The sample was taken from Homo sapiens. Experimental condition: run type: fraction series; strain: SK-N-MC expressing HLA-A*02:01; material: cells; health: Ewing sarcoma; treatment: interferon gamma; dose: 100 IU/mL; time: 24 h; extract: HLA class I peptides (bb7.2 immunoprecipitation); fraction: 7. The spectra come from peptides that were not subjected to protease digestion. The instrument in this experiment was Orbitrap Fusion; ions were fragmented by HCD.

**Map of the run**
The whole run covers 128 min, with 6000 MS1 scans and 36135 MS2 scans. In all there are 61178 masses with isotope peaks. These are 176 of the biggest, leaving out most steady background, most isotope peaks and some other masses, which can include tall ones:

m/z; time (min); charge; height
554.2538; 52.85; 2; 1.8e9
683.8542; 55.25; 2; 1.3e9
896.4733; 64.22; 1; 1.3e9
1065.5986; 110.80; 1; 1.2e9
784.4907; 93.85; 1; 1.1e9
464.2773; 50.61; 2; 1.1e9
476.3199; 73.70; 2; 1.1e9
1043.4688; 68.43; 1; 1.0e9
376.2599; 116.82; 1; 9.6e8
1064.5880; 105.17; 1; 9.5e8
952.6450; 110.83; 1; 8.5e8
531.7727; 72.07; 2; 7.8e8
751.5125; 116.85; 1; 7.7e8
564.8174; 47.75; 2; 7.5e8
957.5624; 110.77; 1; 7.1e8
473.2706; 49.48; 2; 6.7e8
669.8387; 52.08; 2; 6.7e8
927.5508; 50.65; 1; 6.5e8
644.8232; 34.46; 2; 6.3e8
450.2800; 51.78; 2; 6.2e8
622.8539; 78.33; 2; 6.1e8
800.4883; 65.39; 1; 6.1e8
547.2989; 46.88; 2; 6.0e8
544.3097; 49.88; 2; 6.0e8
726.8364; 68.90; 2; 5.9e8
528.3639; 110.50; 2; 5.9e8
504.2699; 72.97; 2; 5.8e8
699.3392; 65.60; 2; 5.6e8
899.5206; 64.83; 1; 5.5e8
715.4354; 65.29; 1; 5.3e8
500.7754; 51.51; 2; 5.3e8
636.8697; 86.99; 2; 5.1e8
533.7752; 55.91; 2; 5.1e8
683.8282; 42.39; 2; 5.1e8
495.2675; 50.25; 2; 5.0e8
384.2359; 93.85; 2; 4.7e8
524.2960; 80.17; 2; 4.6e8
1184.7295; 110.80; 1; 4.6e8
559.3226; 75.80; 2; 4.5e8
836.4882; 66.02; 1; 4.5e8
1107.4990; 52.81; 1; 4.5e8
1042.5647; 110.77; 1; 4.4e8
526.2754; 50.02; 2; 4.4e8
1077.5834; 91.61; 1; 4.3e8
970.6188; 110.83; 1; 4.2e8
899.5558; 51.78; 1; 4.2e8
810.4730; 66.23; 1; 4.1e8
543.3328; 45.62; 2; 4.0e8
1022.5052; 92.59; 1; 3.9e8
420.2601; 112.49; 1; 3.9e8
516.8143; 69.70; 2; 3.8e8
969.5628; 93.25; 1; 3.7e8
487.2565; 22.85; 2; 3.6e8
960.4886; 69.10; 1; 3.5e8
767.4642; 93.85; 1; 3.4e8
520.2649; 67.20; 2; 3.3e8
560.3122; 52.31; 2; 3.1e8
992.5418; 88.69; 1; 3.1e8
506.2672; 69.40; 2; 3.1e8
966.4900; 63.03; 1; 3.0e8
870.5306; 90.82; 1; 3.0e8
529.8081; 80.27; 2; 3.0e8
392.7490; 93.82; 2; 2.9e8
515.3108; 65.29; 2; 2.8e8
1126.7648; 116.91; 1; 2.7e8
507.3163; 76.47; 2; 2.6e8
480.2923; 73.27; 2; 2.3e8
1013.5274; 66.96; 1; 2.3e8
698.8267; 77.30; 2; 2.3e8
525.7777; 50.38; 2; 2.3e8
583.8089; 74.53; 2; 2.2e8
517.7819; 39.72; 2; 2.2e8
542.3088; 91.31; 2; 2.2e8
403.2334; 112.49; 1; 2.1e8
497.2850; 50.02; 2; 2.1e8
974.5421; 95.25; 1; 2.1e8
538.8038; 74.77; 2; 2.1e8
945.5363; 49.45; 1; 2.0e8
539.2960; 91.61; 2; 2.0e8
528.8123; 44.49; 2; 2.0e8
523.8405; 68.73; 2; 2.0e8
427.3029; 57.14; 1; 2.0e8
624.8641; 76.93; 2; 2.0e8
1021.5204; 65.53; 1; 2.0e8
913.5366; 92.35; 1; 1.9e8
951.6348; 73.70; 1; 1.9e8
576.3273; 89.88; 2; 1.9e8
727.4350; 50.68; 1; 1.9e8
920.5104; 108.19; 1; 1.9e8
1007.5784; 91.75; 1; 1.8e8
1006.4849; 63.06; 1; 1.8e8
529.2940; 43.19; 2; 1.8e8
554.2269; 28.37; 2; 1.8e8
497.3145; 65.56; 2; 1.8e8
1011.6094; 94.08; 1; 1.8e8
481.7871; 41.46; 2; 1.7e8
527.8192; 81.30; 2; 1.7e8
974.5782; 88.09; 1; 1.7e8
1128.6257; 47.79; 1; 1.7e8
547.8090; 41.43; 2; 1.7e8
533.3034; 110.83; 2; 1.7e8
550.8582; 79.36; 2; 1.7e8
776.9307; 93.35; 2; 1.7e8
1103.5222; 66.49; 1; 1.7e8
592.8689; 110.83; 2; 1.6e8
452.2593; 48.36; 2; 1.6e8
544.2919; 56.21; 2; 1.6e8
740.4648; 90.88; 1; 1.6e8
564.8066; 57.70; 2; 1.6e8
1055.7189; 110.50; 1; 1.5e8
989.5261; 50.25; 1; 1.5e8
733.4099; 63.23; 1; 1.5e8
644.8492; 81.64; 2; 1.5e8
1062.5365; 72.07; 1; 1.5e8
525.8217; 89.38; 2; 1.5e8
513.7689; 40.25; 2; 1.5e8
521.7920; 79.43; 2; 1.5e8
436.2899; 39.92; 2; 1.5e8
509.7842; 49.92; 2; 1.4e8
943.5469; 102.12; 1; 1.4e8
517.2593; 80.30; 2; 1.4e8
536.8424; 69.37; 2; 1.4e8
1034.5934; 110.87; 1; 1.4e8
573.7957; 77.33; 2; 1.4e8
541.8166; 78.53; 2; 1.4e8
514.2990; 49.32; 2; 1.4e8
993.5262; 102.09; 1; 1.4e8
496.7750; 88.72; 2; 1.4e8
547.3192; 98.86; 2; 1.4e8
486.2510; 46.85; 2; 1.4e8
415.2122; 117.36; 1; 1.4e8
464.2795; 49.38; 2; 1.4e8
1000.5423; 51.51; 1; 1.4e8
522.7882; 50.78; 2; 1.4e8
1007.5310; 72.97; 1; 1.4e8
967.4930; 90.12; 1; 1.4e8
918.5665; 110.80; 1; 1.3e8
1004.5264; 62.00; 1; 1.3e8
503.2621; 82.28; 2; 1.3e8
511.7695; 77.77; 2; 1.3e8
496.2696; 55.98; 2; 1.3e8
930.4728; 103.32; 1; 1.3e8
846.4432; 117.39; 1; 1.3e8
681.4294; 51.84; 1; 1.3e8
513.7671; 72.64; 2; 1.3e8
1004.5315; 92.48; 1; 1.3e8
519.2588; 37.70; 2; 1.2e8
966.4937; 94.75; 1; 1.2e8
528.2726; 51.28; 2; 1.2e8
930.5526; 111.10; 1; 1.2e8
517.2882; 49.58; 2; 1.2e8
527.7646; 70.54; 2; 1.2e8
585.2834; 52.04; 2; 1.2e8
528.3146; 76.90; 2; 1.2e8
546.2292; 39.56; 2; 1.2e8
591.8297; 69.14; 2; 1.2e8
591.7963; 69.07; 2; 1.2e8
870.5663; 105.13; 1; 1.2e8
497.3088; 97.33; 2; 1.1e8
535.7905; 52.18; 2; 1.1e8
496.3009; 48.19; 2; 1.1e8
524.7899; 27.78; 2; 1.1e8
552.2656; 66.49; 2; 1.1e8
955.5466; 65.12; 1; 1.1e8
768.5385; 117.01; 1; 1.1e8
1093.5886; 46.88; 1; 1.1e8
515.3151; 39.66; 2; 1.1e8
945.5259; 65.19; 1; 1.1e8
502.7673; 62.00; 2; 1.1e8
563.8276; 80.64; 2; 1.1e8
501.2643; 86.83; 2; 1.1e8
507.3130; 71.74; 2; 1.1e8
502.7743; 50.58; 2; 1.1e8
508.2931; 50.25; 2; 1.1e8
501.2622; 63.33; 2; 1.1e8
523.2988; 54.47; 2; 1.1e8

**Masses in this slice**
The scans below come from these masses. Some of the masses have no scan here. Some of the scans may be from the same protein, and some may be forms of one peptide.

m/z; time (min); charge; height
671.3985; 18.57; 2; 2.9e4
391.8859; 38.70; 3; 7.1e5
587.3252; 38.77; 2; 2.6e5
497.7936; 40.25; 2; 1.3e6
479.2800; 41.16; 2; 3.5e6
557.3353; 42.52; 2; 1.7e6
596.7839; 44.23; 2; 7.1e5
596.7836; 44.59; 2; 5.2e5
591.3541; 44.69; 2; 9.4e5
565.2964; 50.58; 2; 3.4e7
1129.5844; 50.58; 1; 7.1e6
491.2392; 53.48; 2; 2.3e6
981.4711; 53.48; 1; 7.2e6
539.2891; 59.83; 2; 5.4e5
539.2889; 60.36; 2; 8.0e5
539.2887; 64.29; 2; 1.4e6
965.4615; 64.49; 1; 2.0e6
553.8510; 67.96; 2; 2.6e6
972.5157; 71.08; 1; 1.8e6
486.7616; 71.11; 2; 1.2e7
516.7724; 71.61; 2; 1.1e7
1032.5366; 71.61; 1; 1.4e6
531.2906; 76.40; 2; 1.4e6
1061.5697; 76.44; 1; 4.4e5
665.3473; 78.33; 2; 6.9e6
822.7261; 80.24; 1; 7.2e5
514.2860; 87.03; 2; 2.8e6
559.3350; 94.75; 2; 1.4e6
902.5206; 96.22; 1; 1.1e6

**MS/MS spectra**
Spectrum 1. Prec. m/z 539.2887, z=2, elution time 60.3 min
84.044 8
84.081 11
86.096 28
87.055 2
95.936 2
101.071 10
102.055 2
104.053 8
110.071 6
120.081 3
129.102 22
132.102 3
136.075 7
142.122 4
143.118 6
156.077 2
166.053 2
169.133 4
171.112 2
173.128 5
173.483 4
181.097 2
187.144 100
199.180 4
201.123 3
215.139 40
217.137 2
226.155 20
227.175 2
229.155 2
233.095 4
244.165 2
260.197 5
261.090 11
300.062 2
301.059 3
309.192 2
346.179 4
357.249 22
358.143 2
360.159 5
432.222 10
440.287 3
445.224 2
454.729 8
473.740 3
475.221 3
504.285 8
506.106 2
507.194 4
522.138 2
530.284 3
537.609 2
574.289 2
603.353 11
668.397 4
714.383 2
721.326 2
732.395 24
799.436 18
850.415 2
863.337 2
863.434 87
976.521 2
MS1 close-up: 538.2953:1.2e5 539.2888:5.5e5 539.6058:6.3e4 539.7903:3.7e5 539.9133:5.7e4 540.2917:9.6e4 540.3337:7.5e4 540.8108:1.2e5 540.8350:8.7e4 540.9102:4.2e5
Top candidate: TLMEVM[Oxidation]PKI [0.99]
Source protein: Cytoplasmic FMR1-interacting protein 1 (CYFIP1, Q7L576)
What each peak is: 187.144 -> a(2), 863.434 -> y(7), 215.139 -> b(2), 86.096 -> Imm-L/I, 732.395 -> y(6), 357.249 -> y(3), 226.155 -> internal PK, 799.436 -> y(7)-CH4SO, 84.081 -> Imm-K-NH3, 603.353 -> y(5), 261.090 -> internal ME, 432.222 -> y(7) 2+, 84.044 -> Imm-E-H2O, 104.053 -> Imm-M, 504.285 -> y(4), 360.159 -> internal MEV, 260.197 -> y(2), 507.194 -> internal MEVM[Oxidation], 346.179 -> b(3), 233.095 -> internal ME-CO, 668.397 -> y(6)-CH4SO, 475.221 -> b(4), 440.287 -> y(4)-CH4SO, 530.284 -> precursor-H2O 2+, 132.102 -> y(1), 473.740 -> b(8) 2+, 574.289 -> b(5), 714.383 -> y(6)-H2O, 102.055 -> Imm-E, 976.521 -> y(8), 721.326 -> b(6)

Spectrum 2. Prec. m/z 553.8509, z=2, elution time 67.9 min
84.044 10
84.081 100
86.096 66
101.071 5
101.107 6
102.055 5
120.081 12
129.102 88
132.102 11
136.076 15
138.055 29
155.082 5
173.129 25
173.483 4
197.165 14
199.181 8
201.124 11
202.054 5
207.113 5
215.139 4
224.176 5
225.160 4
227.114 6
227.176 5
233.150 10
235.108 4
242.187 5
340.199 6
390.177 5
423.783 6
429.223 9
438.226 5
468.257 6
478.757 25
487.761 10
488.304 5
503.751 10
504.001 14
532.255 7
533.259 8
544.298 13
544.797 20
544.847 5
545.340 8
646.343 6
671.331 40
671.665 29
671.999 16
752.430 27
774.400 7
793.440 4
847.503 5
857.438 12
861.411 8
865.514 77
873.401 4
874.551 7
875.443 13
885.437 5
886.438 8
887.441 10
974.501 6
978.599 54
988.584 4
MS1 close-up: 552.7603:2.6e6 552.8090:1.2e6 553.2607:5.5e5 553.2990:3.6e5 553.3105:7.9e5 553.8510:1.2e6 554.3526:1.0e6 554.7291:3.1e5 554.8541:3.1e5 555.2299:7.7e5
Top candidate: KLLSRYLTL [0.99]
Source protein: Cytoplasmic FMR1-interacting protein 1 (CYFIP1, Q7L576)
What each peak is: 84.081 -> Imm-K-NH3, 865.514 -> y(7), 86.096 -> Imm-L/I, 978.599 -> y(8), 752.430 -> y(6), 136.076 -> Imm-Y, 132.102 -> y(1), 233.150 -> y(2), 545.340 -> precursor-NH3 2+, 874.551 -> b(7), 101.107 -> a(1), 544.847 -> precursor-H2O 2+, 488.304 -> b(8) 2+, 847.503 -> y(7)-H2O, 224.176 -> b(2)-H2O, 242.187 -> b(2), 215.139 -> y(2)-H2O, 225.160 -> b(2)-NH3

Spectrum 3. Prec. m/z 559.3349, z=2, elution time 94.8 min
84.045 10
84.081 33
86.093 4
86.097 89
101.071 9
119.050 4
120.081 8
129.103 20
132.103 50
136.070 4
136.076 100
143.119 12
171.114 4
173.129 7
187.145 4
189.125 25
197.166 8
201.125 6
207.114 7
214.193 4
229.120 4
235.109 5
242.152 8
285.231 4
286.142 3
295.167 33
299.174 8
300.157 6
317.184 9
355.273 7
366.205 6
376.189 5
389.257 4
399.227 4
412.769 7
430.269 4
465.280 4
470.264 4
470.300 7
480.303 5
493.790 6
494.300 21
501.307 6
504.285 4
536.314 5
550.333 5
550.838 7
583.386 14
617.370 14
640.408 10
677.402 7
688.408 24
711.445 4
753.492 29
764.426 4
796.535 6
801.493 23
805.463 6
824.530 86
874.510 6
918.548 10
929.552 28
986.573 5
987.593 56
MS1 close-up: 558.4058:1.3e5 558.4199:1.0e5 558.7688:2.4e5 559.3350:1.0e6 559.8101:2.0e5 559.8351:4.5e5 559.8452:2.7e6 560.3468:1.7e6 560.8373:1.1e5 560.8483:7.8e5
Top candidate: KLFDLALQGL [0.99]
Source protein: Cytoplasmic FMR1-interacting protein 1 (CYFIP1, Q7L576)
What each peak is: 86.097 -> Imm-L/I, 132.103 -> y(1), 84.081 -> Imm-K-NH3, 929.552 -> b(8), 189.125 -> y(2), 688.408 -> b(6), 801.493 -> b(7), 617.370 -> b(5), 84.045 -> Imm-Q-NH3, 101.071 -> Imm-Q, 317.184 -> y(3), 120.081 -> Imm-F, 299.174 -> y(3)-H2O, 493.790 -> b(9) 2+, 501.307 -> y(5), 300.157 -> y(3)-NH3, 986.573 -> b(9), 376.189 -> internal LFD, 550.333 -> precursor-H2O 2+, 504.285 -> b(4), 430.269 -> y(4), 465.280 -> b(8) 2+, 389.257 -> b(3), 171.114 -> y(2)-H2O, 214.193 -> a(2)
Apparently also in the isolation window: KILDIGLAYI, 2+, precursor 559.85. Ions: 295.167 -> y(2), 355.273 -> b(3), 366.205 -> y(3), 470.300 -> b(4), 536.314 -> y(5), 583.386 -> b(5), 640.408 -> b(6), 753.492 -> b(7), 764.426 -> y(7), 824.530 -> b(8), 987.593 -> b(9)

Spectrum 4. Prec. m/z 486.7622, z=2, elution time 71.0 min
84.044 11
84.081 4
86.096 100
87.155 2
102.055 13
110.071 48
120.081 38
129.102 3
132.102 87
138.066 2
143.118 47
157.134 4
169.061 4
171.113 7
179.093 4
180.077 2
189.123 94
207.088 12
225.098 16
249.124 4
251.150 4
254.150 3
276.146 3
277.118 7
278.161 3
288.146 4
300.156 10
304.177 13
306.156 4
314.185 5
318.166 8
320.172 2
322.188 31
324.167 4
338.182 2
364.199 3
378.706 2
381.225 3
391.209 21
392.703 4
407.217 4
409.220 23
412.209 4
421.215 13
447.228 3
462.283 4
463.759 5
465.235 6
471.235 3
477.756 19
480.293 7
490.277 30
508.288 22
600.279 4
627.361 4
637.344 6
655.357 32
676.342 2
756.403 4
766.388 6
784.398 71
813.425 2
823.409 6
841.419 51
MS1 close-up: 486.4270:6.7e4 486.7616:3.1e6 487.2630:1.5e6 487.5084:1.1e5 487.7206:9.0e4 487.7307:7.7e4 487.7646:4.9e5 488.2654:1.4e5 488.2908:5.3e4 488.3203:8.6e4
Top candidate: ALHSVFEGL [0.99]
Source protein: Zinc transporter ZIP1 (SLC39A1, Q9NY26)
What each peak is: 86.096 -> Imm-L/I, 189.123 -> y(2), 132.102 -> y(1), 784.398 -> b(7), 841.419 -> b(8), 110.071 -> Imm-H, 120.081 -> Imm-F, 655.357 -> b(6), 322.188 -> b(3), 490.277 -> b(5)-H2O, 409.220 -> b(4), 508.288 -> b(5), 391.209 -> b(4)-H2O, 477.756 -> precursor-H2O 2+, 225.098 -> internal HS, 421.215 -> b(8) 2+, 304.177 -> b(3)-H2O, 102.055 -> Imm-E, 207.088 -> internal HS-H2O, 84.044 -> Imm-E-H2O, 300.156 -> y(3)-H2O, 318.166 -> y(3), 171.113 -> y(2)-H2O, 480.293 -> a(5), 277.118 -> internal FE, 465.235 -> y(4), 637.344 -> b(6)-H2O, 766.388 -> b(7)-H2O, 823.409 -> b(8)-H2O, 627.361 -> a(6), 251.150 -> internal LH, 249.124 -> internal FE-CO, 324.167 -> internal HSV, 306.156 -> internal HSV-H2O, 756.403 -> a(7), 412.209 -> b(8)-H2O 2+, 157.134 -> a(2), 392.703 -> b(7) 2+, 447.228 -> y(4)-H2O, 471.235 -> internal HSVF, 381.225 -> a(4), 320.172 -> internal LHS-H2O, 338.182 -> internal LHS, 813.425 -> a(8)

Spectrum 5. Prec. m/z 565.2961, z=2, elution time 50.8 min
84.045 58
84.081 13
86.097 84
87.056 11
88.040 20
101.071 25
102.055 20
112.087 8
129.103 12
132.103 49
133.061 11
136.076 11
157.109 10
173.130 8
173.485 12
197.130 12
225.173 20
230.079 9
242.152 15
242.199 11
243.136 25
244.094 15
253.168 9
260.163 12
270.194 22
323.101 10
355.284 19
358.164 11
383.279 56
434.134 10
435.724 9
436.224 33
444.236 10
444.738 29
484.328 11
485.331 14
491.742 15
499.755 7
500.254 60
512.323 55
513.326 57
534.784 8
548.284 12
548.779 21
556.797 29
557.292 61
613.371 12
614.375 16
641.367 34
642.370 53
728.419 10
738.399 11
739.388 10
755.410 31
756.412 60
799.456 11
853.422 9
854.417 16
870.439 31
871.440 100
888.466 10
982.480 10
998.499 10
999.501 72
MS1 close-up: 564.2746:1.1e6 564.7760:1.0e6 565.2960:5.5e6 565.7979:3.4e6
Top candidate: RLLEENDQL [0.99]
Source protein: SS18-like protein 2 (SS18L2, Q9UHA2)
What each peak is: 86.097 -> Imm-L/I, 84.045 -> Imm-E-H2O, 383.279 -> b(3), 512.323 -> b(4), 132.103 -> y(1), 641.367 -> b(5), 755.410 -> b(6), 870.439 -> b(7), 243.136 -> y(2)-NH3, 101.071 -> Imm-Q, 270.194 -> b(2), 88.040 -> Imm-D, 102.055 -> Imm-E, 355.284 -> a(3), 242.152 -> y(2)-H2O, 613.371 -> a(5), 260.163 -> y(2), 87.056 -> Imm-N, 484.328 -> a(4), 242.199 -> a(2), 358.164 -> y(3)-NH3, 998.499 -> b(8), 435.724 -> b(7) 2+, 253.168 -> b(2)-NH3, 112.087 -> Imm-R-NH3, 499.755 -> b(8) 2+

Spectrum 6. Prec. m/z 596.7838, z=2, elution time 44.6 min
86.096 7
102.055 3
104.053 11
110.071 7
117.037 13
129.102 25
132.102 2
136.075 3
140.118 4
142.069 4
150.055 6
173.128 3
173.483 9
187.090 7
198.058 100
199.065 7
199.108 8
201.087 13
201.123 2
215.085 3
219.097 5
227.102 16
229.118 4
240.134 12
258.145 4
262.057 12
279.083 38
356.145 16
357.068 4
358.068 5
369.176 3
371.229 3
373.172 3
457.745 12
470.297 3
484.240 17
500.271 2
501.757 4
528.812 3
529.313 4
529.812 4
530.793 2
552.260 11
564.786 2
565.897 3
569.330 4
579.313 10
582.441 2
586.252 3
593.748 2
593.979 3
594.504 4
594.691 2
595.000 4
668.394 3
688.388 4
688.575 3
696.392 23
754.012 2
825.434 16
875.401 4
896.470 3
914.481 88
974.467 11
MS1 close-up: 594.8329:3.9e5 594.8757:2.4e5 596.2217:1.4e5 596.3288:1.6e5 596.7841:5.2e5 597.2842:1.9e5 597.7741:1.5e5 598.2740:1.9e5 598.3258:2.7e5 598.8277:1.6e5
Top candidate: MM[Oxidation]PEEKLVEA [0.85]; alternatively M[Oxidation]MPEEKLVEA [0.15]
Source protein: Tudor-interacting repair regulator protein (NUDT16L1, Q9BRJ7)
What each peak is (first sequence): 914.481 -> y(8), 279.083 -> b(2), 696.392 -> internal PEEKLV, 484.240 -> internal PEEK, 356.145 -> internal PEE, 201.087 -> y(2)-H2O, 457.745 -> y(8) 2+, 104.053 -> Imm-M, 552.260 -> b(9) 2+, 974.467 -> b(8), 86.096 -> Imm-L/I, 219.097 -> y(2), 688.388 -> y(6), 875.401 -> b(7), 102.055 -> Imm-E, 896.470 -> y(8)-H2O, 215.085 -> b(2)-CH4SO, 371.229 -> internal EKL, 470.297 -> internal EKLV, 564.786 -> precursor-CH4SO 2+, 500.271 -> internal EEKL

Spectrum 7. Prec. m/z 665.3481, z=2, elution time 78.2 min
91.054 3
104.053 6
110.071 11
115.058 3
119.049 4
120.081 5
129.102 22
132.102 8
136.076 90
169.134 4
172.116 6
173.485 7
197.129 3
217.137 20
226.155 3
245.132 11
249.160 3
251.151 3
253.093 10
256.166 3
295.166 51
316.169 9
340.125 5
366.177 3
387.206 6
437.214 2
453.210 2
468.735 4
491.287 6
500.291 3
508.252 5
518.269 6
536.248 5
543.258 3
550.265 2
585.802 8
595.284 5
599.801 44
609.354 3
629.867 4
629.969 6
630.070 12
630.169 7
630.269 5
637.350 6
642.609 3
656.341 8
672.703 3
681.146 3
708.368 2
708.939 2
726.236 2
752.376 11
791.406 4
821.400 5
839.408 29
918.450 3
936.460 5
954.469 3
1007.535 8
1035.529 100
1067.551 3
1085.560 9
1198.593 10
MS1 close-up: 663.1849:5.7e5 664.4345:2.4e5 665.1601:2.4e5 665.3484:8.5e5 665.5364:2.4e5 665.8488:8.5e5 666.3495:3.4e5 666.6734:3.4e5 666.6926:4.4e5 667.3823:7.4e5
Top candidate: not identified

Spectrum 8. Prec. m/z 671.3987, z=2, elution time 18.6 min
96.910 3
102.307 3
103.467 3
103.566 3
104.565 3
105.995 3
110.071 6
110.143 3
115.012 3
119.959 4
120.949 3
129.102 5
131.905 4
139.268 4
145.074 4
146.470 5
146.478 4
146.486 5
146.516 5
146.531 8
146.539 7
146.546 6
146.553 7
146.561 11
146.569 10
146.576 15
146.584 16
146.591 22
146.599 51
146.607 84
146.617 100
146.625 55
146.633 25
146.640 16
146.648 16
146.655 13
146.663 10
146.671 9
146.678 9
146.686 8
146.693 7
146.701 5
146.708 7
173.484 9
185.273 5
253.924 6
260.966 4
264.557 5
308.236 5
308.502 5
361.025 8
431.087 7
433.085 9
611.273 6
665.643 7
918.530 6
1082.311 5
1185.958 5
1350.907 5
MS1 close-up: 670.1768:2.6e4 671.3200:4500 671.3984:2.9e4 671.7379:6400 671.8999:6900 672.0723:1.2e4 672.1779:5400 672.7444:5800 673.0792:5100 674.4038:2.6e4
Top candidate: no reliable match

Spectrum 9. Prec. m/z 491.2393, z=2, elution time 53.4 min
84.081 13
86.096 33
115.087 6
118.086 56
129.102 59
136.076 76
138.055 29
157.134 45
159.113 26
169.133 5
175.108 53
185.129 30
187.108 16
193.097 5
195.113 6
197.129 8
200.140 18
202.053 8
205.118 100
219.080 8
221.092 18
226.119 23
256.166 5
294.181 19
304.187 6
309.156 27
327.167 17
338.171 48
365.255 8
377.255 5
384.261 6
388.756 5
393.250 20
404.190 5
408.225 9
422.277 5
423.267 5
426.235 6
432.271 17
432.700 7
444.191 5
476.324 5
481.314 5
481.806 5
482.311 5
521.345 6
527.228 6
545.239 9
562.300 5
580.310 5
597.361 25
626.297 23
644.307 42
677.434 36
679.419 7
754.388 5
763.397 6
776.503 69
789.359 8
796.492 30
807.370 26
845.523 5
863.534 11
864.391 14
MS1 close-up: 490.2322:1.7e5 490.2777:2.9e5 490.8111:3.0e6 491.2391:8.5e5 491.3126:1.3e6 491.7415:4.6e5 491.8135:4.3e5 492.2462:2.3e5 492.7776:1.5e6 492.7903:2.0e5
Top candidate: AM[Oxidation]PQTVYGV [0.99]
Source protein: Stromal membrane-associated protein 2 (SMAP2, Q8WU79)
What each peak is: 136.076 -> Imm-Y, 118.086 -> y(1), 175.108 -> y(2), 338.171 -> y(3), 644.307 -> b(6), 309.156 -> internal PQT-H2O, 807.370 -> b(7), 626.297 -> b(6)-H2O, 327.167 -> internal PQT, 864.391 -> b(8), 545.239 -> b(5), 219.080 -> b(2), 789.359 -> b(7)-H2O, 763.397 -> y(7), 426.235 -> internal PQTV, 527.228 -> b(5)-H2O, 580.310 -> b(6)-CH4SO, 444.191 -> b(4)
Apparently also in the isolation window: ALAKPPVVSV, 2+, precursor 490.81. Ions: 185.129 -> b(2), 205.118 -> y(2), 256.166 -> b(3), 304.187 -> y(3), 384.261 -> b(4), 481.314 -> b(5), 597.361 -> y(6), 677.434 -> b(7), 776.503 -> b(8), 796.492 -> y(8), 863.534 -> b(9)

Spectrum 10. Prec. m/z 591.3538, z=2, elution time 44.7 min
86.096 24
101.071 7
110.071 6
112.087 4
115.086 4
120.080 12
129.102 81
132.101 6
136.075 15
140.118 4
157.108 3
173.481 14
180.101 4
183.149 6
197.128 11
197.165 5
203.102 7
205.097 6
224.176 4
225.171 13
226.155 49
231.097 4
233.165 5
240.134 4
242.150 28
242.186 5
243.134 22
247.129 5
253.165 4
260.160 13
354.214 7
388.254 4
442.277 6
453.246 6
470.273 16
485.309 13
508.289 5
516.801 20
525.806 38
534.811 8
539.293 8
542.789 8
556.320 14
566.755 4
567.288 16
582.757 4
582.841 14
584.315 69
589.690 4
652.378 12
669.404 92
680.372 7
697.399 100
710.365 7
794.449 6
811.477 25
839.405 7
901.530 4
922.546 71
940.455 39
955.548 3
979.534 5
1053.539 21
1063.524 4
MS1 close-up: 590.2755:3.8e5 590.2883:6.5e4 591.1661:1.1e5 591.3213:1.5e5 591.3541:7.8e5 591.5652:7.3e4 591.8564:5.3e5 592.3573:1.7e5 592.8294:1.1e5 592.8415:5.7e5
Top candidate: RIAENLPKQL [0.99]
Source protein: Zinc finger RNA-binding protein (ZFR, Q96KR1)
What each peak is: 697.399 -> b(6), 669.404 -> a(6), 922.546 -> b(8), 584.315 -> b(5), 226.155 -> internal PK, 525.806 -> b(9) 2+, 242.150 -> y(2)-H2O, 86.096 -> Imm-L/I, 243.134 -> y(2)-NH3, 516.801 -> b(9)-H2O 2+, 567.288 -> b(5)-NH3, 470.273 -> b(4), 582.841 -> precursor-NH3 2+, 556.320 -> a(5), 260.160 -> y(2), 485.309 -> y(4), 101.071 -> Imm-Q, 354.214 -> internal PKQ, 680.372 -> b(6)-NH3, 453.246 -> b(4)-NH3, 794.449 -> b(7), 442.277 -> a(4), 132.101 -> y(1), 253.165 -> b(2)-NH3, 112.087 -> Imm-R-NH3, 388.254 -> y(3)

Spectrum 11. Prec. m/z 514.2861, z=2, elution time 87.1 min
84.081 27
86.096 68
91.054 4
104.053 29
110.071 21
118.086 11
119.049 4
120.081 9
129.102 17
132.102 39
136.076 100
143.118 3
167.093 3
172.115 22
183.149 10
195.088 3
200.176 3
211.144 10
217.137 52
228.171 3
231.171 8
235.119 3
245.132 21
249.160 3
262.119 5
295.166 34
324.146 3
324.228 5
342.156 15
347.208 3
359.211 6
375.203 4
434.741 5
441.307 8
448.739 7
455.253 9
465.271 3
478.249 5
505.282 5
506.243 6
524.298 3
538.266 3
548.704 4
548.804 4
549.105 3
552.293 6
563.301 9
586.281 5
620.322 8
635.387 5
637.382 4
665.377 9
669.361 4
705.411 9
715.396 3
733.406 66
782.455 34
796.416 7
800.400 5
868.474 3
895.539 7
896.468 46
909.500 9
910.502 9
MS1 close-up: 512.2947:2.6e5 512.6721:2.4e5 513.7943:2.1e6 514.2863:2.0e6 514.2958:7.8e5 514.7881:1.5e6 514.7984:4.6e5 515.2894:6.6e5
Top candidate: KVMGFGLYL [0.99]
Source protein: Cytoplasmic FMR1-interacting protein 1 (CYFIP1, Q7L576) (or a close relative)
What each peak is: 136.076 -> Imm-Y, 86.096 -> Imm-L/I, 733.406 -> b(7), 896.468 -> b(8), 132.102 -> y(1), 295.166 -> y(2), 104.053 -> Imm-M, 84.081 -> Imm-K-NH3, 211.144 -> b(2)-NH3, 120.081 -> Imm-F, 563.301 -> b(5), 705.411 -> a(7), 620.322 -> b(6), 448.739 -> b(8) 2+, 359.211 -> b(3), 800.400 -> y(7), 262.119 -> internal GFG, 505.282 -> precursor-H2O 2+, 669.361 -> y(6), 375.203 -> internal GFGL, 465.271 -> y(4), 715.396 -> b(7)-H2O, 868.474 -> a(8), 228.171 -> b(2), 200.176 -> a(2)
Apparently also in the isolation window: MLFGHPLLV, 2+, precursor 513.79. Ions: 118.086 -> y(1), 231.171 -> y(2), 245.132 -> b(2), 441.307 -> y(4), 586.281 -> b(5), 635.387 -> y(6), 782.455 -> y(7), 796.416 -> b(7), 895.539 -> y(8), 909.500 -> b(8)

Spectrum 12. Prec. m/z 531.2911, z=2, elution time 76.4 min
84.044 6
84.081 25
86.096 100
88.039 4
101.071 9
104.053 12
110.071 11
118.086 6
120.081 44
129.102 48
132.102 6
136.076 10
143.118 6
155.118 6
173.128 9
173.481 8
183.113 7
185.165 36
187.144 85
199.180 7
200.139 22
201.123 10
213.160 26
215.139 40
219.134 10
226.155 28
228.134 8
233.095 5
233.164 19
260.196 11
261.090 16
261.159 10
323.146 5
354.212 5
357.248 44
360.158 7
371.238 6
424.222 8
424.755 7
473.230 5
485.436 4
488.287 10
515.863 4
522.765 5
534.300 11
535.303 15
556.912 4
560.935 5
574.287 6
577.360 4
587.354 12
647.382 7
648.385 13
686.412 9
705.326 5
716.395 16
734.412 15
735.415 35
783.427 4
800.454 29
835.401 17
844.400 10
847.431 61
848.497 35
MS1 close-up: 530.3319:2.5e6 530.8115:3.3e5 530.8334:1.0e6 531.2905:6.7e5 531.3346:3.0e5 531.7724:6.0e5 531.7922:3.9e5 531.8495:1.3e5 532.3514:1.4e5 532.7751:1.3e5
Compared with scan 1, the neutral mass is about 16.00 Da lighter. The peaks in common include that scan's b(2), b(5), y(1), y(2) and y(3). Shifted by that mass: that scan's b(6) to 705.326, y(4) to 488.287, y(5) to 587.354, y(6) to 716.395, y(7) to 847.431.
Top candidate: TLMEVMPKI [0.99]
Source protein: Cytoplasmic FMR1-interacting protein 1 (CYFIP1, Q7L576)
What each peak is: 86.096 -> Imm-L/I, 187.144 -> a(2), 847.431 -> y(7), 357.248 -> y(3), 215.139 -> b(2), 84.081 -> Imm-K-NH3, 716.395 -> y(6), 587.354 -> y(5), 104.053 -> Imm-M, 260.196 -> y(2), 488.287 -> y(4), 424.222 -> y(7) 2+, 360.158 -> internal MEV, 84.044 -> Imm-E-H2O, 574.287 -> b(5), 132.102 -> y(1), 705.326 -> b(6)
Apparently also in the isolation window: VLLSIYPRV, 2+, precursor 530.33. Ions: 118.086 -> y(1), 213.160 -> b(2), 371.238 -> y(3), 534.300 -> y(4), 647.382 -> y(5), 734.412 -> y(6)

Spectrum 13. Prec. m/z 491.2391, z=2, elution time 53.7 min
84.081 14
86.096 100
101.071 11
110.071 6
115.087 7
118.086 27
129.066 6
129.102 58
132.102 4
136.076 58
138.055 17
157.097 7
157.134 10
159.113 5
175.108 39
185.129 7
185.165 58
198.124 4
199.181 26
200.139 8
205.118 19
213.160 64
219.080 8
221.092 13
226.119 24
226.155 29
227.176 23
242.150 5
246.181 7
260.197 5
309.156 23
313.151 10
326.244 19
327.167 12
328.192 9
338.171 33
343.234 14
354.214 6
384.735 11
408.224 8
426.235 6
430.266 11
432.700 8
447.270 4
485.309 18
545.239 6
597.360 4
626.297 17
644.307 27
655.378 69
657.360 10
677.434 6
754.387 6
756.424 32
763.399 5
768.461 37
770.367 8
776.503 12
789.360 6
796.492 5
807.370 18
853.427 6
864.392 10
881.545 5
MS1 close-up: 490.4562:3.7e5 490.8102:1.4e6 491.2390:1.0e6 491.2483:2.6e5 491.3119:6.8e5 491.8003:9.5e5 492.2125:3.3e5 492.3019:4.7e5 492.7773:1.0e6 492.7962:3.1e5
The same precursor as scan 9 and at about the same time. Shared peaks include that scan's b(5), b(6), b(7), b(8), y(1), y(2), y(3) and y(7).
Top candidate: AM[Oxidation]PQTVYGV [0.99]
Source protein: Stromal membrane-associated protein 2 (SMAP2, Q8WU79)
What each peak is: 136.076 -> Imm-Y, 175.108 -> y(2), 338.171 -> y(3), 118.086 -> y(1), 644.307 -> b(6), 309.156 -> internal PQT-H2O, 807.370 -> b(7), 626.297 -> b(6)-H2O, 327.167 -> internal PQT, 101.071 -> Imm-Q, 864.392 -> b(8), 219.080 -> b(2), 157.097 -> y(2)-H2O, 545.239 -> b(5), 789.360 -> b(7)-H2O, 426.235 -> internal PQTV, 763.399 -> y(7)
Apparently also in the isolation window: ALAKPPVVSV, 2+, precursor 490.81. Ions: 185.129 -> b(2), 205.118 -> y(2), 597.360 -> y(6), 677.434 -> b(7), 776.503 -> b(8), 796.492 -> y(8)

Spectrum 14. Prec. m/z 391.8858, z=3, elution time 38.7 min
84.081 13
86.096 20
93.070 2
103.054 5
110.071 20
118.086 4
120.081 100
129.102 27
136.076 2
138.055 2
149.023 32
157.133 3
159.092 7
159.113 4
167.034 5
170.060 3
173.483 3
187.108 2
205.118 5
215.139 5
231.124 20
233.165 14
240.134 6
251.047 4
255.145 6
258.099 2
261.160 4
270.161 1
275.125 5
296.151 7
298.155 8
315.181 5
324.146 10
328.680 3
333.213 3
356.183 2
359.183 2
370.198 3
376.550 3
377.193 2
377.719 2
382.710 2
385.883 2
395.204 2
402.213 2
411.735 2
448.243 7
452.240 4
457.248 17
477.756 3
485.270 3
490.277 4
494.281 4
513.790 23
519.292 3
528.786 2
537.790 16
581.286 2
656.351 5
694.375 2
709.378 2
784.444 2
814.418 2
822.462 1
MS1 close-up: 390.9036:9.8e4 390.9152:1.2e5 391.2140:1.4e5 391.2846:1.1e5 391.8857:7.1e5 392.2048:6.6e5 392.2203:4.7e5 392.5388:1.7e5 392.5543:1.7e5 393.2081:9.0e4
Top candidate: FLEKHWKSV [0.99]
Source protein: AP-3 complex subunit mu-2 (AP3M2, P53677) (or a close relative)
What each peak is: 120.081 -> Imm-F, 513.790 -> y(8) 2+, 86.096 -> Imm-L/I, 110.071 -> Imm-H, 457.248 -> y(7) 2+, 233.165 -> a(2), 84.081 -> Imm-K-NH3, 324.146 -> internal HW, 159.092 -> Imm-W, 448.243 -> y(7)-H2O 2+, 296.151 -> internal HW-CO, 656.351 -> y(5), 315.181 -> internal WK, 205.118 -> y(2), 118.086 -> y(1), 452.240 -> internal KHW, 261.160 -> b(2), 519.292 -> y(4), 485.270 -> b(7) 2+, 328.680 -> y(5) 2+, 333.213 -> y(3), 581.286 -> internal EKHW, 385.883 -> precursor-H2O 3+, 377.193 -> internal EKH-H2O, 187.108 -> y(2)-H2O, 528.786 -> b(8) 2+, 395.204 -> internal EKH, 784.444 -> y(6), 402.213 -> internal WKS

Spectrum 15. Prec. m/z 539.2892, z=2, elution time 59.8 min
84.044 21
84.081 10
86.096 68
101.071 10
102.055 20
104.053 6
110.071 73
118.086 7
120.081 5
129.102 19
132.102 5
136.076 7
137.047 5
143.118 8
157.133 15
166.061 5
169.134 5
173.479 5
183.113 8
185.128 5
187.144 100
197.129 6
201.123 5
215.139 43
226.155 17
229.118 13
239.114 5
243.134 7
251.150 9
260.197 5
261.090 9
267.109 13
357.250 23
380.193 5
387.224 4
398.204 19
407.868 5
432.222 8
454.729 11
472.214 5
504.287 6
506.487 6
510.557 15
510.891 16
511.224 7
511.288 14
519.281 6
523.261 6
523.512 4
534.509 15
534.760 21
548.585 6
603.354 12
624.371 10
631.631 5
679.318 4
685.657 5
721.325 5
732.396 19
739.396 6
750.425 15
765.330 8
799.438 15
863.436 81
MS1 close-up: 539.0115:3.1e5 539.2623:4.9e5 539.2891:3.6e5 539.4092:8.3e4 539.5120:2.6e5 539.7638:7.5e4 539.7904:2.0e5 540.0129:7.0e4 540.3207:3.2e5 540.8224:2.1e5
The same precursor as scan 1. The peaks in common include that scan's y(1), y(2), y(3), y(4), y(5), y(6), y(7) and y(7) 2+.
Top candidate: TLMEVM[Oxidation]PKI [0.99]
Source protein: Cytoplasmic FMR1-interacting protein 1 (CYFIP1, Q7L576)
What each peak is: 187.144 -> a(2), 863.436 -> y(7), 86.096 -> Imm-L/I, 215.139 -> b(2), 357.250 -> y(3), 84.044 -> Imm-E-H2O, 102.055 -> Imm-E, 732.396 -> y(6), 226.155 -> internal PK, 799.438 -> y(7)-CH4SO, 229.118 -> internal EV, 603.354 -> y(5), 84.081 -> Imm-K-NH3, 261.090 -> internal ME, 432.222 -> y(7) 2+, 504.287 -> y(4), 197.129 -> b(2)-H2O, 104.053 -> Imm-M, 201.123 -> internal EV-CO, 260.197 -> y(2), 132.102 -> y(1), 721.325 -> b(6)

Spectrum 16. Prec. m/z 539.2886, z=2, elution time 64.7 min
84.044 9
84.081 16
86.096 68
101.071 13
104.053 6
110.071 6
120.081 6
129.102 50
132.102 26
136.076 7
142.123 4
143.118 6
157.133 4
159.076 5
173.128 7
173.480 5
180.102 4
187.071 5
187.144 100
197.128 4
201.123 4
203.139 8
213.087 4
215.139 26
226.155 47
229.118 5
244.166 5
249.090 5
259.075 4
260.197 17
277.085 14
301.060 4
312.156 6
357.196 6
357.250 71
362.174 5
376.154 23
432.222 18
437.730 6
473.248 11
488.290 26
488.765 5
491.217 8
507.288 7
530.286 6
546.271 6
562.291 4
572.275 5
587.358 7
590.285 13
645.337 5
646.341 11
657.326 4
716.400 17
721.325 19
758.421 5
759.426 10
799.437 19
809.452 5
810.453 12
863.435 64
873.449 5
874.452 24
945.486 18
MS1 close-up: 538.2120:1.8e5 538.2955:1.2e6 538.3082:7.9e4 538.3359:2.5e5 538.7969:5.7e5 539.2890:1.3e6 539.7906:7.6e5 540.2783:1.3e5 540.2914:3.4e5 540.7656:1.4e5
The same precursor as scan 1, but 4 min later. A modification may sit on another residue here, which would move the fragments between the two sites. Shared peaks include that scan's b(2), b(6), y(1), y(2), y(3), y(7) and y(7) 2+.
Top candidate: TLM[Oxidation]EVMPKI [0.99]
Source protein: Cytoplasmic FMR1-interacting protein 1 (CYFIP1, Q7L576)
What each peak is: 187.144 -> a(2), 357.250 -> y(3), 86.096 -> Imm-L/I, 863.435 -> y(7), 226.155 -> internal PK, 488.290 -> y(4), 132.102 -> y(1), 215.139 -> b(2), 376.154 -> internal M[Oxidation]EV, 721.325 -> b(6), 799.437 -> y(7)-CH4SO, 432.222 -> y(7) 2+, 260.197 -> y(2), 716.400 -> y(6), 84.081 -> Imm-K-NH3, 277.085 -> internal M[Oxidation]E, 590.285 -> b(5), 84.044 -> Imm-E-H2O, 491.217 -> b(4), 587.358 -> y(5), 507.288 -> precursor-CH4SO 2+, 104.053 -> Imm-M, 530.286 -> precursor-H2O 2+, 357.196 -> internal MPK, 229.118 -> internal EV, 249.090 -> internal M[Oxidation]E-CO, 362.174 -> b(3), 572.275 -> b(5)-H2O, 488.765 -> y(8) 2+, 197.128 -> b(2)-H2O, 562.291 -> a(5), 259.075 -> internal M[Oxidation]E-H2O, 201.123 -> internal EV-CO, 657.326 -> b(6)-CH4SO

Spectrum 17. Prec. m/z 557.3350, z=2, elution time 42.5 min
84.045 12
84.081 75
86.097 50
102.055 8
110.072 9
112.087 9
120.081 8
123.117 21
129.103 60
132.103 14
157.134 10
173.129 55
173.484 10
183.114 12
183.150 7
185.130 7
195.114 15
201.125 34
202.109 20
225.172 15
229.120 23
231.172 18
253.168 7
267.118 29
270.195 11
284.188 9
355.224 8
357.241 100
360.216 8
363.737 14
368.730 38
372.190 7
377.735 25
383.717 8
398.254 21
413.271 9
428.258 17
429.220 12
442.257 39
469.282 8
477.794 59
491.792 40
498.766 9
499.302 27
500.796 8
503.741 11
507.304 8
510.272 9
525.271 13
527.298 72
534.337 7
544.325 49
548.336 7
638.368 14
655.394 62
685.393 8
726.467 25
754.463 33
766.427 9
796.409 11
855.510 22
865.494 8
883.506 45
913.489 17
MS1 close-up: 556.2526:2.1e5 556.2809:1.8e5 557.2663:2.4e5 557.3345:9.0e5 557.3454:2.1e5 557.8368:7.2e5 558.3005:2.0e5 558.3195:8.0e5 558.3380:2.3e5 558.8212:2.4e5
Top candidate: RLQEKVEVL [0.99]
Source protein: Centrosomal protein of 83 kDa (CEP83, Q9Y592)
What each peak is: 84.081 -> Imm-K-NH3, 527.298 -> b(4), 655.394 -> b(5), 86.097 -> Imm-L/I, 883.506 -> b(7), 491.792 -> b(8) 2+, 442.257 -> b(7) 2+, 368.730 -> b(6)-H2O 2+, 754.463 -> b(6), 499.302 -> a(4), 726.467 -> a(6), 377.735 -> b(6) 2+, 855.510 -> a(7), 398.254 -> b(3), 231.172 -> y(2), 638.368 -> b(5)-NH3, 132.103 -> y(1), 84.045 -> Imm-E-H2O, 270.195 -> b(2), 510.272 -> b(4)-NH3, 112.087 -> Imm-R-NH3, 102.055 -> Imm-E, 865.494 -> b(7)-H2O, 360.216 -> y(3), 253.168 -> b(2)-NH3, 548.336 -> precursor-H2O 2+

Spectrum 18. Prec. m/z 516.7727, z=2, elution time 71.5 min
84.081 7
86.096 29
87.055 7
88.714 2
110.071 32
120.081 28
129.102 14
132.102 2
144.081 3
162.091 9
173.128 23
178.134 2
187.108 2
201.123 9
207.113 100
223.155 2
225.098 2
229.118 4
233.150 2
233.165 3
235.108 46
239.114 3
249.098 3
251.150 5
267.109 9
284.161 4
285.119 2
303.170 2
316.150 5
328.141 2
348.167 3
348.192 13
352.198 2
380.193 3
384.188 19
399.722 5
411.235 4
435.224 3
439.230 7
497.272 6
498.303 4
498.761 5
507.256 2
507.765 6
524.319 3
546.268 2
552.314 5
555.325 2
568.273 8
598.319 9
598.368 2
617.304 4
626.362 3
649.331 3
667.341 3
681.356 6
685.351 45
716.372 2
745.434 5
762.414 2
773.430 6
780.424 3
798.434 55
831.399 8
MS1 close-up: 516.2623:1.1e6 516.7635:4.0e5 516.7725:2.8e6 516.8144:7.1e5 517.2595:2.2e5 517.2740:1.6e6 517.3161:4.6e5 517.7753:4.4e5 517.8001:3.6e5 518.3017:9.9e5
Top candidate: SFLSTLHEV [0.99]
Source protein: mRNA-decapping enzyme 1A (DCP1A, Q9NPI6)
What each peak is: 207.113 -> a(2), 798.434 -> y(7), 235.108 -> b(2), 685.351 -> y(6), 110.071 -> Imm-H, 86.096 -> Imm-L/I, 120.081 -> Imm-F, 173.128 -> internal LS-CO, 384.188 -> y(3), 348.192 -> b(3), 201.123 -> internal LS, 267.109 -> internal HE, 598.319 -> y(5), 439.230 -> internal STLH, 507.765 -> precursor-H2O 2+, 497.272 -> y(4), 251.150 -> internal LH, 399.722 -> y(7) 2+, 229.118 -> y(2)-H2O, 239.114 -> internal HE-CO, 780.424 -> y(7)-H2O, 380.193 -> internal LHE, 435.224 -> b(4), 249.098 -> internal HE-H2O, 667.341 -> y(6)-H2O, 352.198 -> internal TLH, 223.155 -> internal LH-CO
Apparently also in the isolation window: RLLDGAFKL, 2+, precursor 516.81. Ions: 132.102 -> y(1), 498.303 -> b(4), 555.325 -> b(5), 626.362 -> b(6), 773.430 -> b(7)

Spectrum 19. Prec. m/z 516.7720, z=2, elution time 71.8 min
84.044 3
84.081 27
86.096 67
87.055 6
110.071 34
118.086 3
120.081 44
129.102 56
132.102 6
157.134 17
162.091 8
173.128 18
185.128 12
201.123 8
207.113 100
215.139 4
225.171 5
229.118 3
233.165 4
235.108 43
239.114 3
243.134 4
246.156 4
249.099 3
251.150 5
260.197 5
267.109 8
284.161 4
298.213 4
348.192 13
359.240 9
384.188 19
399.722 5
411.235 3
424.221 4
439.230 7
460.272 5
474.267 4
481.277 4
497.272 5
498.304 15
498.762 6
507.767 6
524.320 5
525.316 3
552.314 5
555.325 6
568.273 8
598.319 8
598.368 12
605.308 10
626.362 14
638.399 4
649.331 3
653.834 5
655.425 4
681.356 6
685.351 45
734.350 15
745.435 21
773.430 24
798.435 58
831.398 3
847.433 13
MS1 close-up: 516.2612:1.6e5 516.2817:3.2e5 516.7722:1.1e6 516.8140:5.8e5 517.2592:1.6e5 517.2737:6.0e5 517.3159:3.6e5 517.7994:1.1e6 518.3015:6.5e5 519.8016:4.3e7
The same precursor as scan 18 and at about the same time. Shared peaks include that scan's b(2), b(3), y(3), y(4), y(5), y(6), y(7) and y(7) 2+.
Top candidate: SFLSTLHEV [0.99]
Source protein: mRNA-decapping enzyme 1A (DCP1A, Q9NPI6)
What each peak is: 207.113 -> a(2), 86.096 -> Imm-L/I, 798.435 -> y(7), 685.351 -> y(6), 120.081 -> Imm-F, 235.108 -> b(2), 110.071 -> Imm-H, 384.188 -> y(3), 173.128 -> internal LS-CO, 348.192 -> b(3), 201.123 -> internal LS, 267.109 -> internal HE, 598.319 -> y(5), 439.230 -> internal STLH, 507.767 -> precursor-H2O 2+, 251.150 -> internal LH, 497.272 -> y(4), 399.722 -> y(7) 2+, 215.139 -> internal TL, 239.114 -> internal HE-CO, 229.118 -> y(2)-H2O, 84.044 -> Imm-E-H2O, 249.099 -> internal HE-H2O, 118.086 -> y(1)
Apparently also in the isolation window: ALLEMDARL, 2+, precursor 516.28. Ions: 132.102 -> y(1), 185.128 -> b(2), 298.213 -> b(3), 359.240 -> y(3), 474.267 -> y(4), 605.308 -> y(5), 734.350 -> y(6), 847.433 -> y(7)

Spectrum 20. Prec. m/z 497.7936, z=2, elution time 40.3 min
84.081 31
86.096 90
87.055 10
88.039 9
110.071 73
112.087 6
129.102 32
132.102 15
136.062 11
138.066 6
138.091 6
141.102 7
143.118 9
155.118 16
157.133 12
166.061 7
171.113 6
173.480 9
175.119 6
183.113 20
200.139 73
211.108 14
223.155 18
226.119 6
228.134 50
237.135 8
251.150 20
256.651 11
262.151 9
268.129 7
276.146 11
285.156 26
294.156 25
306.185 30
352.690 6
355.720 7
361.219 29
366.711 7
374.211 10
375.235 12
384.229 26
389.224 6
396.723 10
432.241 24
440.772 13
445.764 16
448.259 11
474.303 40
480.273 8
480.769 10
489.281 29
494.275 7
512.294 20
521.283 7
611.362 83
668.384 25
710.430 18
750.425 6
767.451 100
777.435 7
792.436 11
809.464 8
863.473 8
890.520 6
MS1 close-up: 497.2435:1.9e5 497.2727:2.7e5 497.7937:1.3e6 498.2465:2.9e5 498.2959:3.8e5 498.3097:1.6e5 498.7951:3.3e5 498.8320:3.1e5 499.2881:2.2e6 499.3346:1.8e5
Top candidate: NLGVHISRV [0.99]
Source protein: Stromal membrane-associated protein 2 (SMAP2, Q8WU79) (or a close relative)
What each peak is: 767.451 -> y(7), 86.096 -> Imm-L/I, 611.362 -> y(5), 200.139 -> a(2), 110.071 -> Imm-H, 228.134 -> b(2), 474.303 -> y(4), 306.185 -> y(5) 2+, 361.219 -> y(3), 489.281 -> precursor-NH3 2+, 285.156 -> b(3), 294.156 -> internal GVH, 251.150 -> internal HI, 223.155 -> internal HI-CO, 710.430 -> y(6), 211.108 -> b(2)-NH3, 440.772 -> y(8) 2+, 87.055 -> a(1), 143.118 -> internal LG-CO, 237.135 -> internal VH, 268.129 -> b(3)-NH3, 355.720 -> y(6) 2+, 521.283 -> b(5), 352.690 -> b(7)-NH3 2+, 171.113 -> internal LG, 750.425 -> y(7)-NH3, 112.087 -> Imm-R-NH3

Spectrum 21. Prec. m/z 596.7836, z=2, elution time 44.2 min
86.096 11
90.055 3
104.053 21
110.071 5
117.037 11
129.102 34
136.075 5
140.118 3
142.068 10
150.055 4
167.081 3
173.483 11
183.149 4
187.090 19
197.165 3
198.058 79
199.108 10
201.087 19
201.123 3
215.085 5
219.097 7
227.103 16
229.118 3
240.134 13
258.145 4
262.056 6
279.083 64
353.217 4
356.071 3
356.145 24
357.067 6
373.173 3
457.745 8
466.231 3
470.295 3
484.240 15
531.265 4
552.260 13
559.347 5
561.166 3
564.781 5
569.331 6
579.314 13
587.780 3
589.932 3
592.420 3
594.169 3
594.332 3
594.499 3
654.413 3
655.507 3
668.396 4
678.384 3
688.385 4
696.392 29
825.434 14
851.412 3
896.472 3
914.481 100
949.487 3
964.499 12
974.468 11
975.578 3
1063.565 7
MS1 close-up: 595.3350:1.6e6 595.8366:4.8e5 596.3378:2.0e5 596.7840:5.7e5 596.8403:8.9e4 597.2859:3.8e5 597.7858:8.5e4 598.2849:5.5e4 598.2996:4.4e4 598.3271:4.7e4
The same precursor as scan 6 and at about the same time. Shared peaks include scan 6's b(2), b(8), b(9) 2+, y(2), y(6), y(8) and y(8) 2+.
Top candidate: MM[Oxidation]PEEKLVEA [0.95]
Source protein: Tudor-interacting repair regulator protein (NUDT16L1, Q9BRJ7)
What each peak is: 914.481 -> y(8), 279.083 -> b(2), 696.392 -> internal PEEKLV, 356.145 -> internal PEE, 104.053 -> Imm-M, 201.087 -> y(2)-H2O, 484.240 -> internal PEEK, 552.260 -> b(9) 2+, 974.468 -> b(8), 86.096 -> Imm-L/I, 457.745 -> y(8) 2+, 219.097 -> y(2), 215.085 -> b(2)-CH4SO, 564.781 -> precursor-CH4SO 2+, 559.347 -> y(5), 688.385 -> y(6), 531.265 -> y(9) 2+, 896.472 -> y(8)-H2O, 470.295 -> internal EKLV, 90.055 -> y(1), 587.780 -> precursor-H2O 2+

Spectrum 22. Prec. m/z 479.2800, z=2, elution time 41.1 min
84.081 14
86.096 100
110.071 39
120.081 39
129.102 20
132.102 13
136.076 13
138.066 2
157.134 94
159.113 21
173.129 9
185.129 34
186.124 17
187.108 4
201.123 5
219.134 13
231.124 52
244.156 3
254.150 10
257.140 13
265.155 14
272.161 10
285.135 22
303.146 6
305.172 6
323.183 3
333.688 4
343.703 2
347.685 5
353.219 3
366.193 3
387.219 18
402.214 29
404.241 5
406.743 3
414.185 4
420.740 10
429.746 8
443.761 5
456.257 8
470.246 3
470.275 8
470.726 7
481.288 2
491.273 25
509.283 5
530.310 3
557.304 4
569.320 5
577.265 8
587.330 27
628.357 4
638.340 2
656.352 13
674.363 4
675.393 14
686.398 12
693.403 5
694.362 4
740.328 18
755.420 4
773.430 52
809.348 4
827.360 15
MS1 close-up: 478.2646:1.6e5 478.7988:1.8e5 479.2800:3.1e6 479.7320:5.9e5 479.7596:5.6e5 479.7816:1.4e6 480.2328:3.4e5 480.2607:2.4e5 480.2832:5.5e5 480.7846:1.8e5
Top candidate: ALSVGKHFV [0.99]
Source protein: 2-oxoglutarate and iron-dependent oxygenase domain-containing protein 3 (OGFOD3, Q6PK18)
What each peak is: 86.096 -> Imm-L/I, 157.134 -> a(2), 773.430 -> y(7), 120.081 -> Imm-F, 110.071 -> Imm-H, 185.129 -> b(2), 402.214 -> y(3), 587.330 -> y(5), 285.135 -> internal HF, 159.113 -> internal SV-CO, 387.219 -> y(7) 2+, 186.124 -> internal GK, 84.081 -> Imm-K-NH3, 265.155 -> y(2), 675.393 -> b(7)-H2O, 257.140 -> internal HF-CO, 686.398 -> y(6), 272.161 -> b(3), 254.150 -> b(3)-H2O, 420.740 -> b(8) 2+, 173.129 -> internal LS-CO, 470.275 -> precursor-H2O 2+, 693.403 -> b(7), 443.761 -> y(8) 2+, 201.123 -> internal LS, 755.420 -> y(7)-H2O, 187.108 -> internal SV, 353.219 -> b(4)-H2O, 530.310 -> y(4), 323.183 -> internal GKH, 343.703 -> y(6) 2+

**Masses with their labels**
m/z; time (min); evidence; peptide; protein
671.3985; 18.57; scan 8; unlabelled; -
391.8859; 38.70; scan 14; FLEKHWKSV; AP3M2 (or a close relative)
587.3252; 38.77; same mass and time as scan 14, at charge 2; FLEKHWKSV; AP3M2 (or a close relative)
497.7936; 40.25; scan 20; NLGVHISRV; SMAP2 (or a close relative)
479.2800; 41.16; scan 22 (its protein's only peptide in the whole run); ALSVGKHFV; OGFOD3 (rests on one peptide)
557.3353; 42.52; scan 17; RLQEKVEVL; CEP83
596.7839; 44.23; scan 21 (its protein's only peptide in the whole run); MM[Oxidation]PEEKLVEA; NUDT16L1 (rests on one peptide)
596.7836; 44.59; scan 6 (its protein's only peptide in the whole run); MM[Oxidation]PEEKLVEA (site uncertain); NUDT16L1 (rests on one peptide)
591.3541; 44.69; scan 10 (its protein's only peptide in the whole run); RIAENLPKQL; ZFR (rests on one peptide)
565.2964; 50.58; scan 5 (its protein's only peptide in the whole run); RLLEENDQL; SS18L2 (rests on one peptide)
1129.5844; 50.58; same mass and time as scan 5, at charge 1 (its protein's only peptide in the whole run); RLLEENDQL; SS18L2 (rests on one peptide)
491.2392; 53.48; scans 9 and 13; AM[Oxidation]PQTVYGV; SMAP2
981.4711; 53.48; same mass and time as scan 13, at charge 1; AM[Oxidation]PQTVYGV; SMAP2
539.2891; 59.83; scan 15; TLMEVM[Oxidation]PKI; CYFIP1
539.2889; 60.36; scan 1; TLMEVM[Oxidation]PKI; CYFIP1
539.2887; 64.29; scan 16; TLM[Oxidation]EVMPKI; CYFIP1
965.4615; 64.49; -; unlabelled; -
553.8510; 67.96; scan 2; KLLSRYLTL; CYFIP1
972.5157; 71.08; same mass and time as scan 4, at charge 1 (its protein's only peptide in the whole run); ALHSVFEGL; SLC39A1 (rests on one peptide)
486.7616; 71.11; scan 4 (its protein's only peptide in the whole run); ALHSVFEGL; SLC39A1 (rests on one peptide)
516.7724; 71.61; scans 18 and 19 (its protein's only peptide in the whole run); SFLSTLHEV; DCP1A (rests on one peptide)
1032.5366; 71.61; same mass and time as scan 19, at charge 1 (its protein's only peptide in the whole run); SFLSTLHEV; DCP1A (rests on one peptide)
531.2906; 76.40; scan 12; TLMEVMPKI; CYFIP1
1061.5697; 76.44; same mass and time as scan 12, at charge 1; TLMEVMPKI; CYFIP1
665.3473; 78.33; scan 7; unlabelled; -
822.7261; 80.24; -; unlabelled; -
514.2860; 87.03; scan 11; KVMGFGLYL; CYFIP1 (or a close relative)
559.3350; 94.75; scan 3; KLFDLALQGL; CYFIP1
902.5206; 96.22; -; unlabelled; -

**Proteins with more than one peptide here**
- Scans 1, 2, 3, 11, 12, 15 and 16: 4 peptides of Cytoplasmic FMR1-interacting protein 1 (CYFIP1, Q7L576). These scans cover residues 265-273, 389-398, 810-818 and 951-959 of its 1253 residues. 1 of the peptides could also come from a close relative.
- Scans 9, 13 and 20: 2 peptides of Stromal membrane-associated protein 2 (SMAP2, Q8WU79). These scans cover residues 57-65 and 368-376 of its 429 residues. 1 of the peptides could also come from a close relative.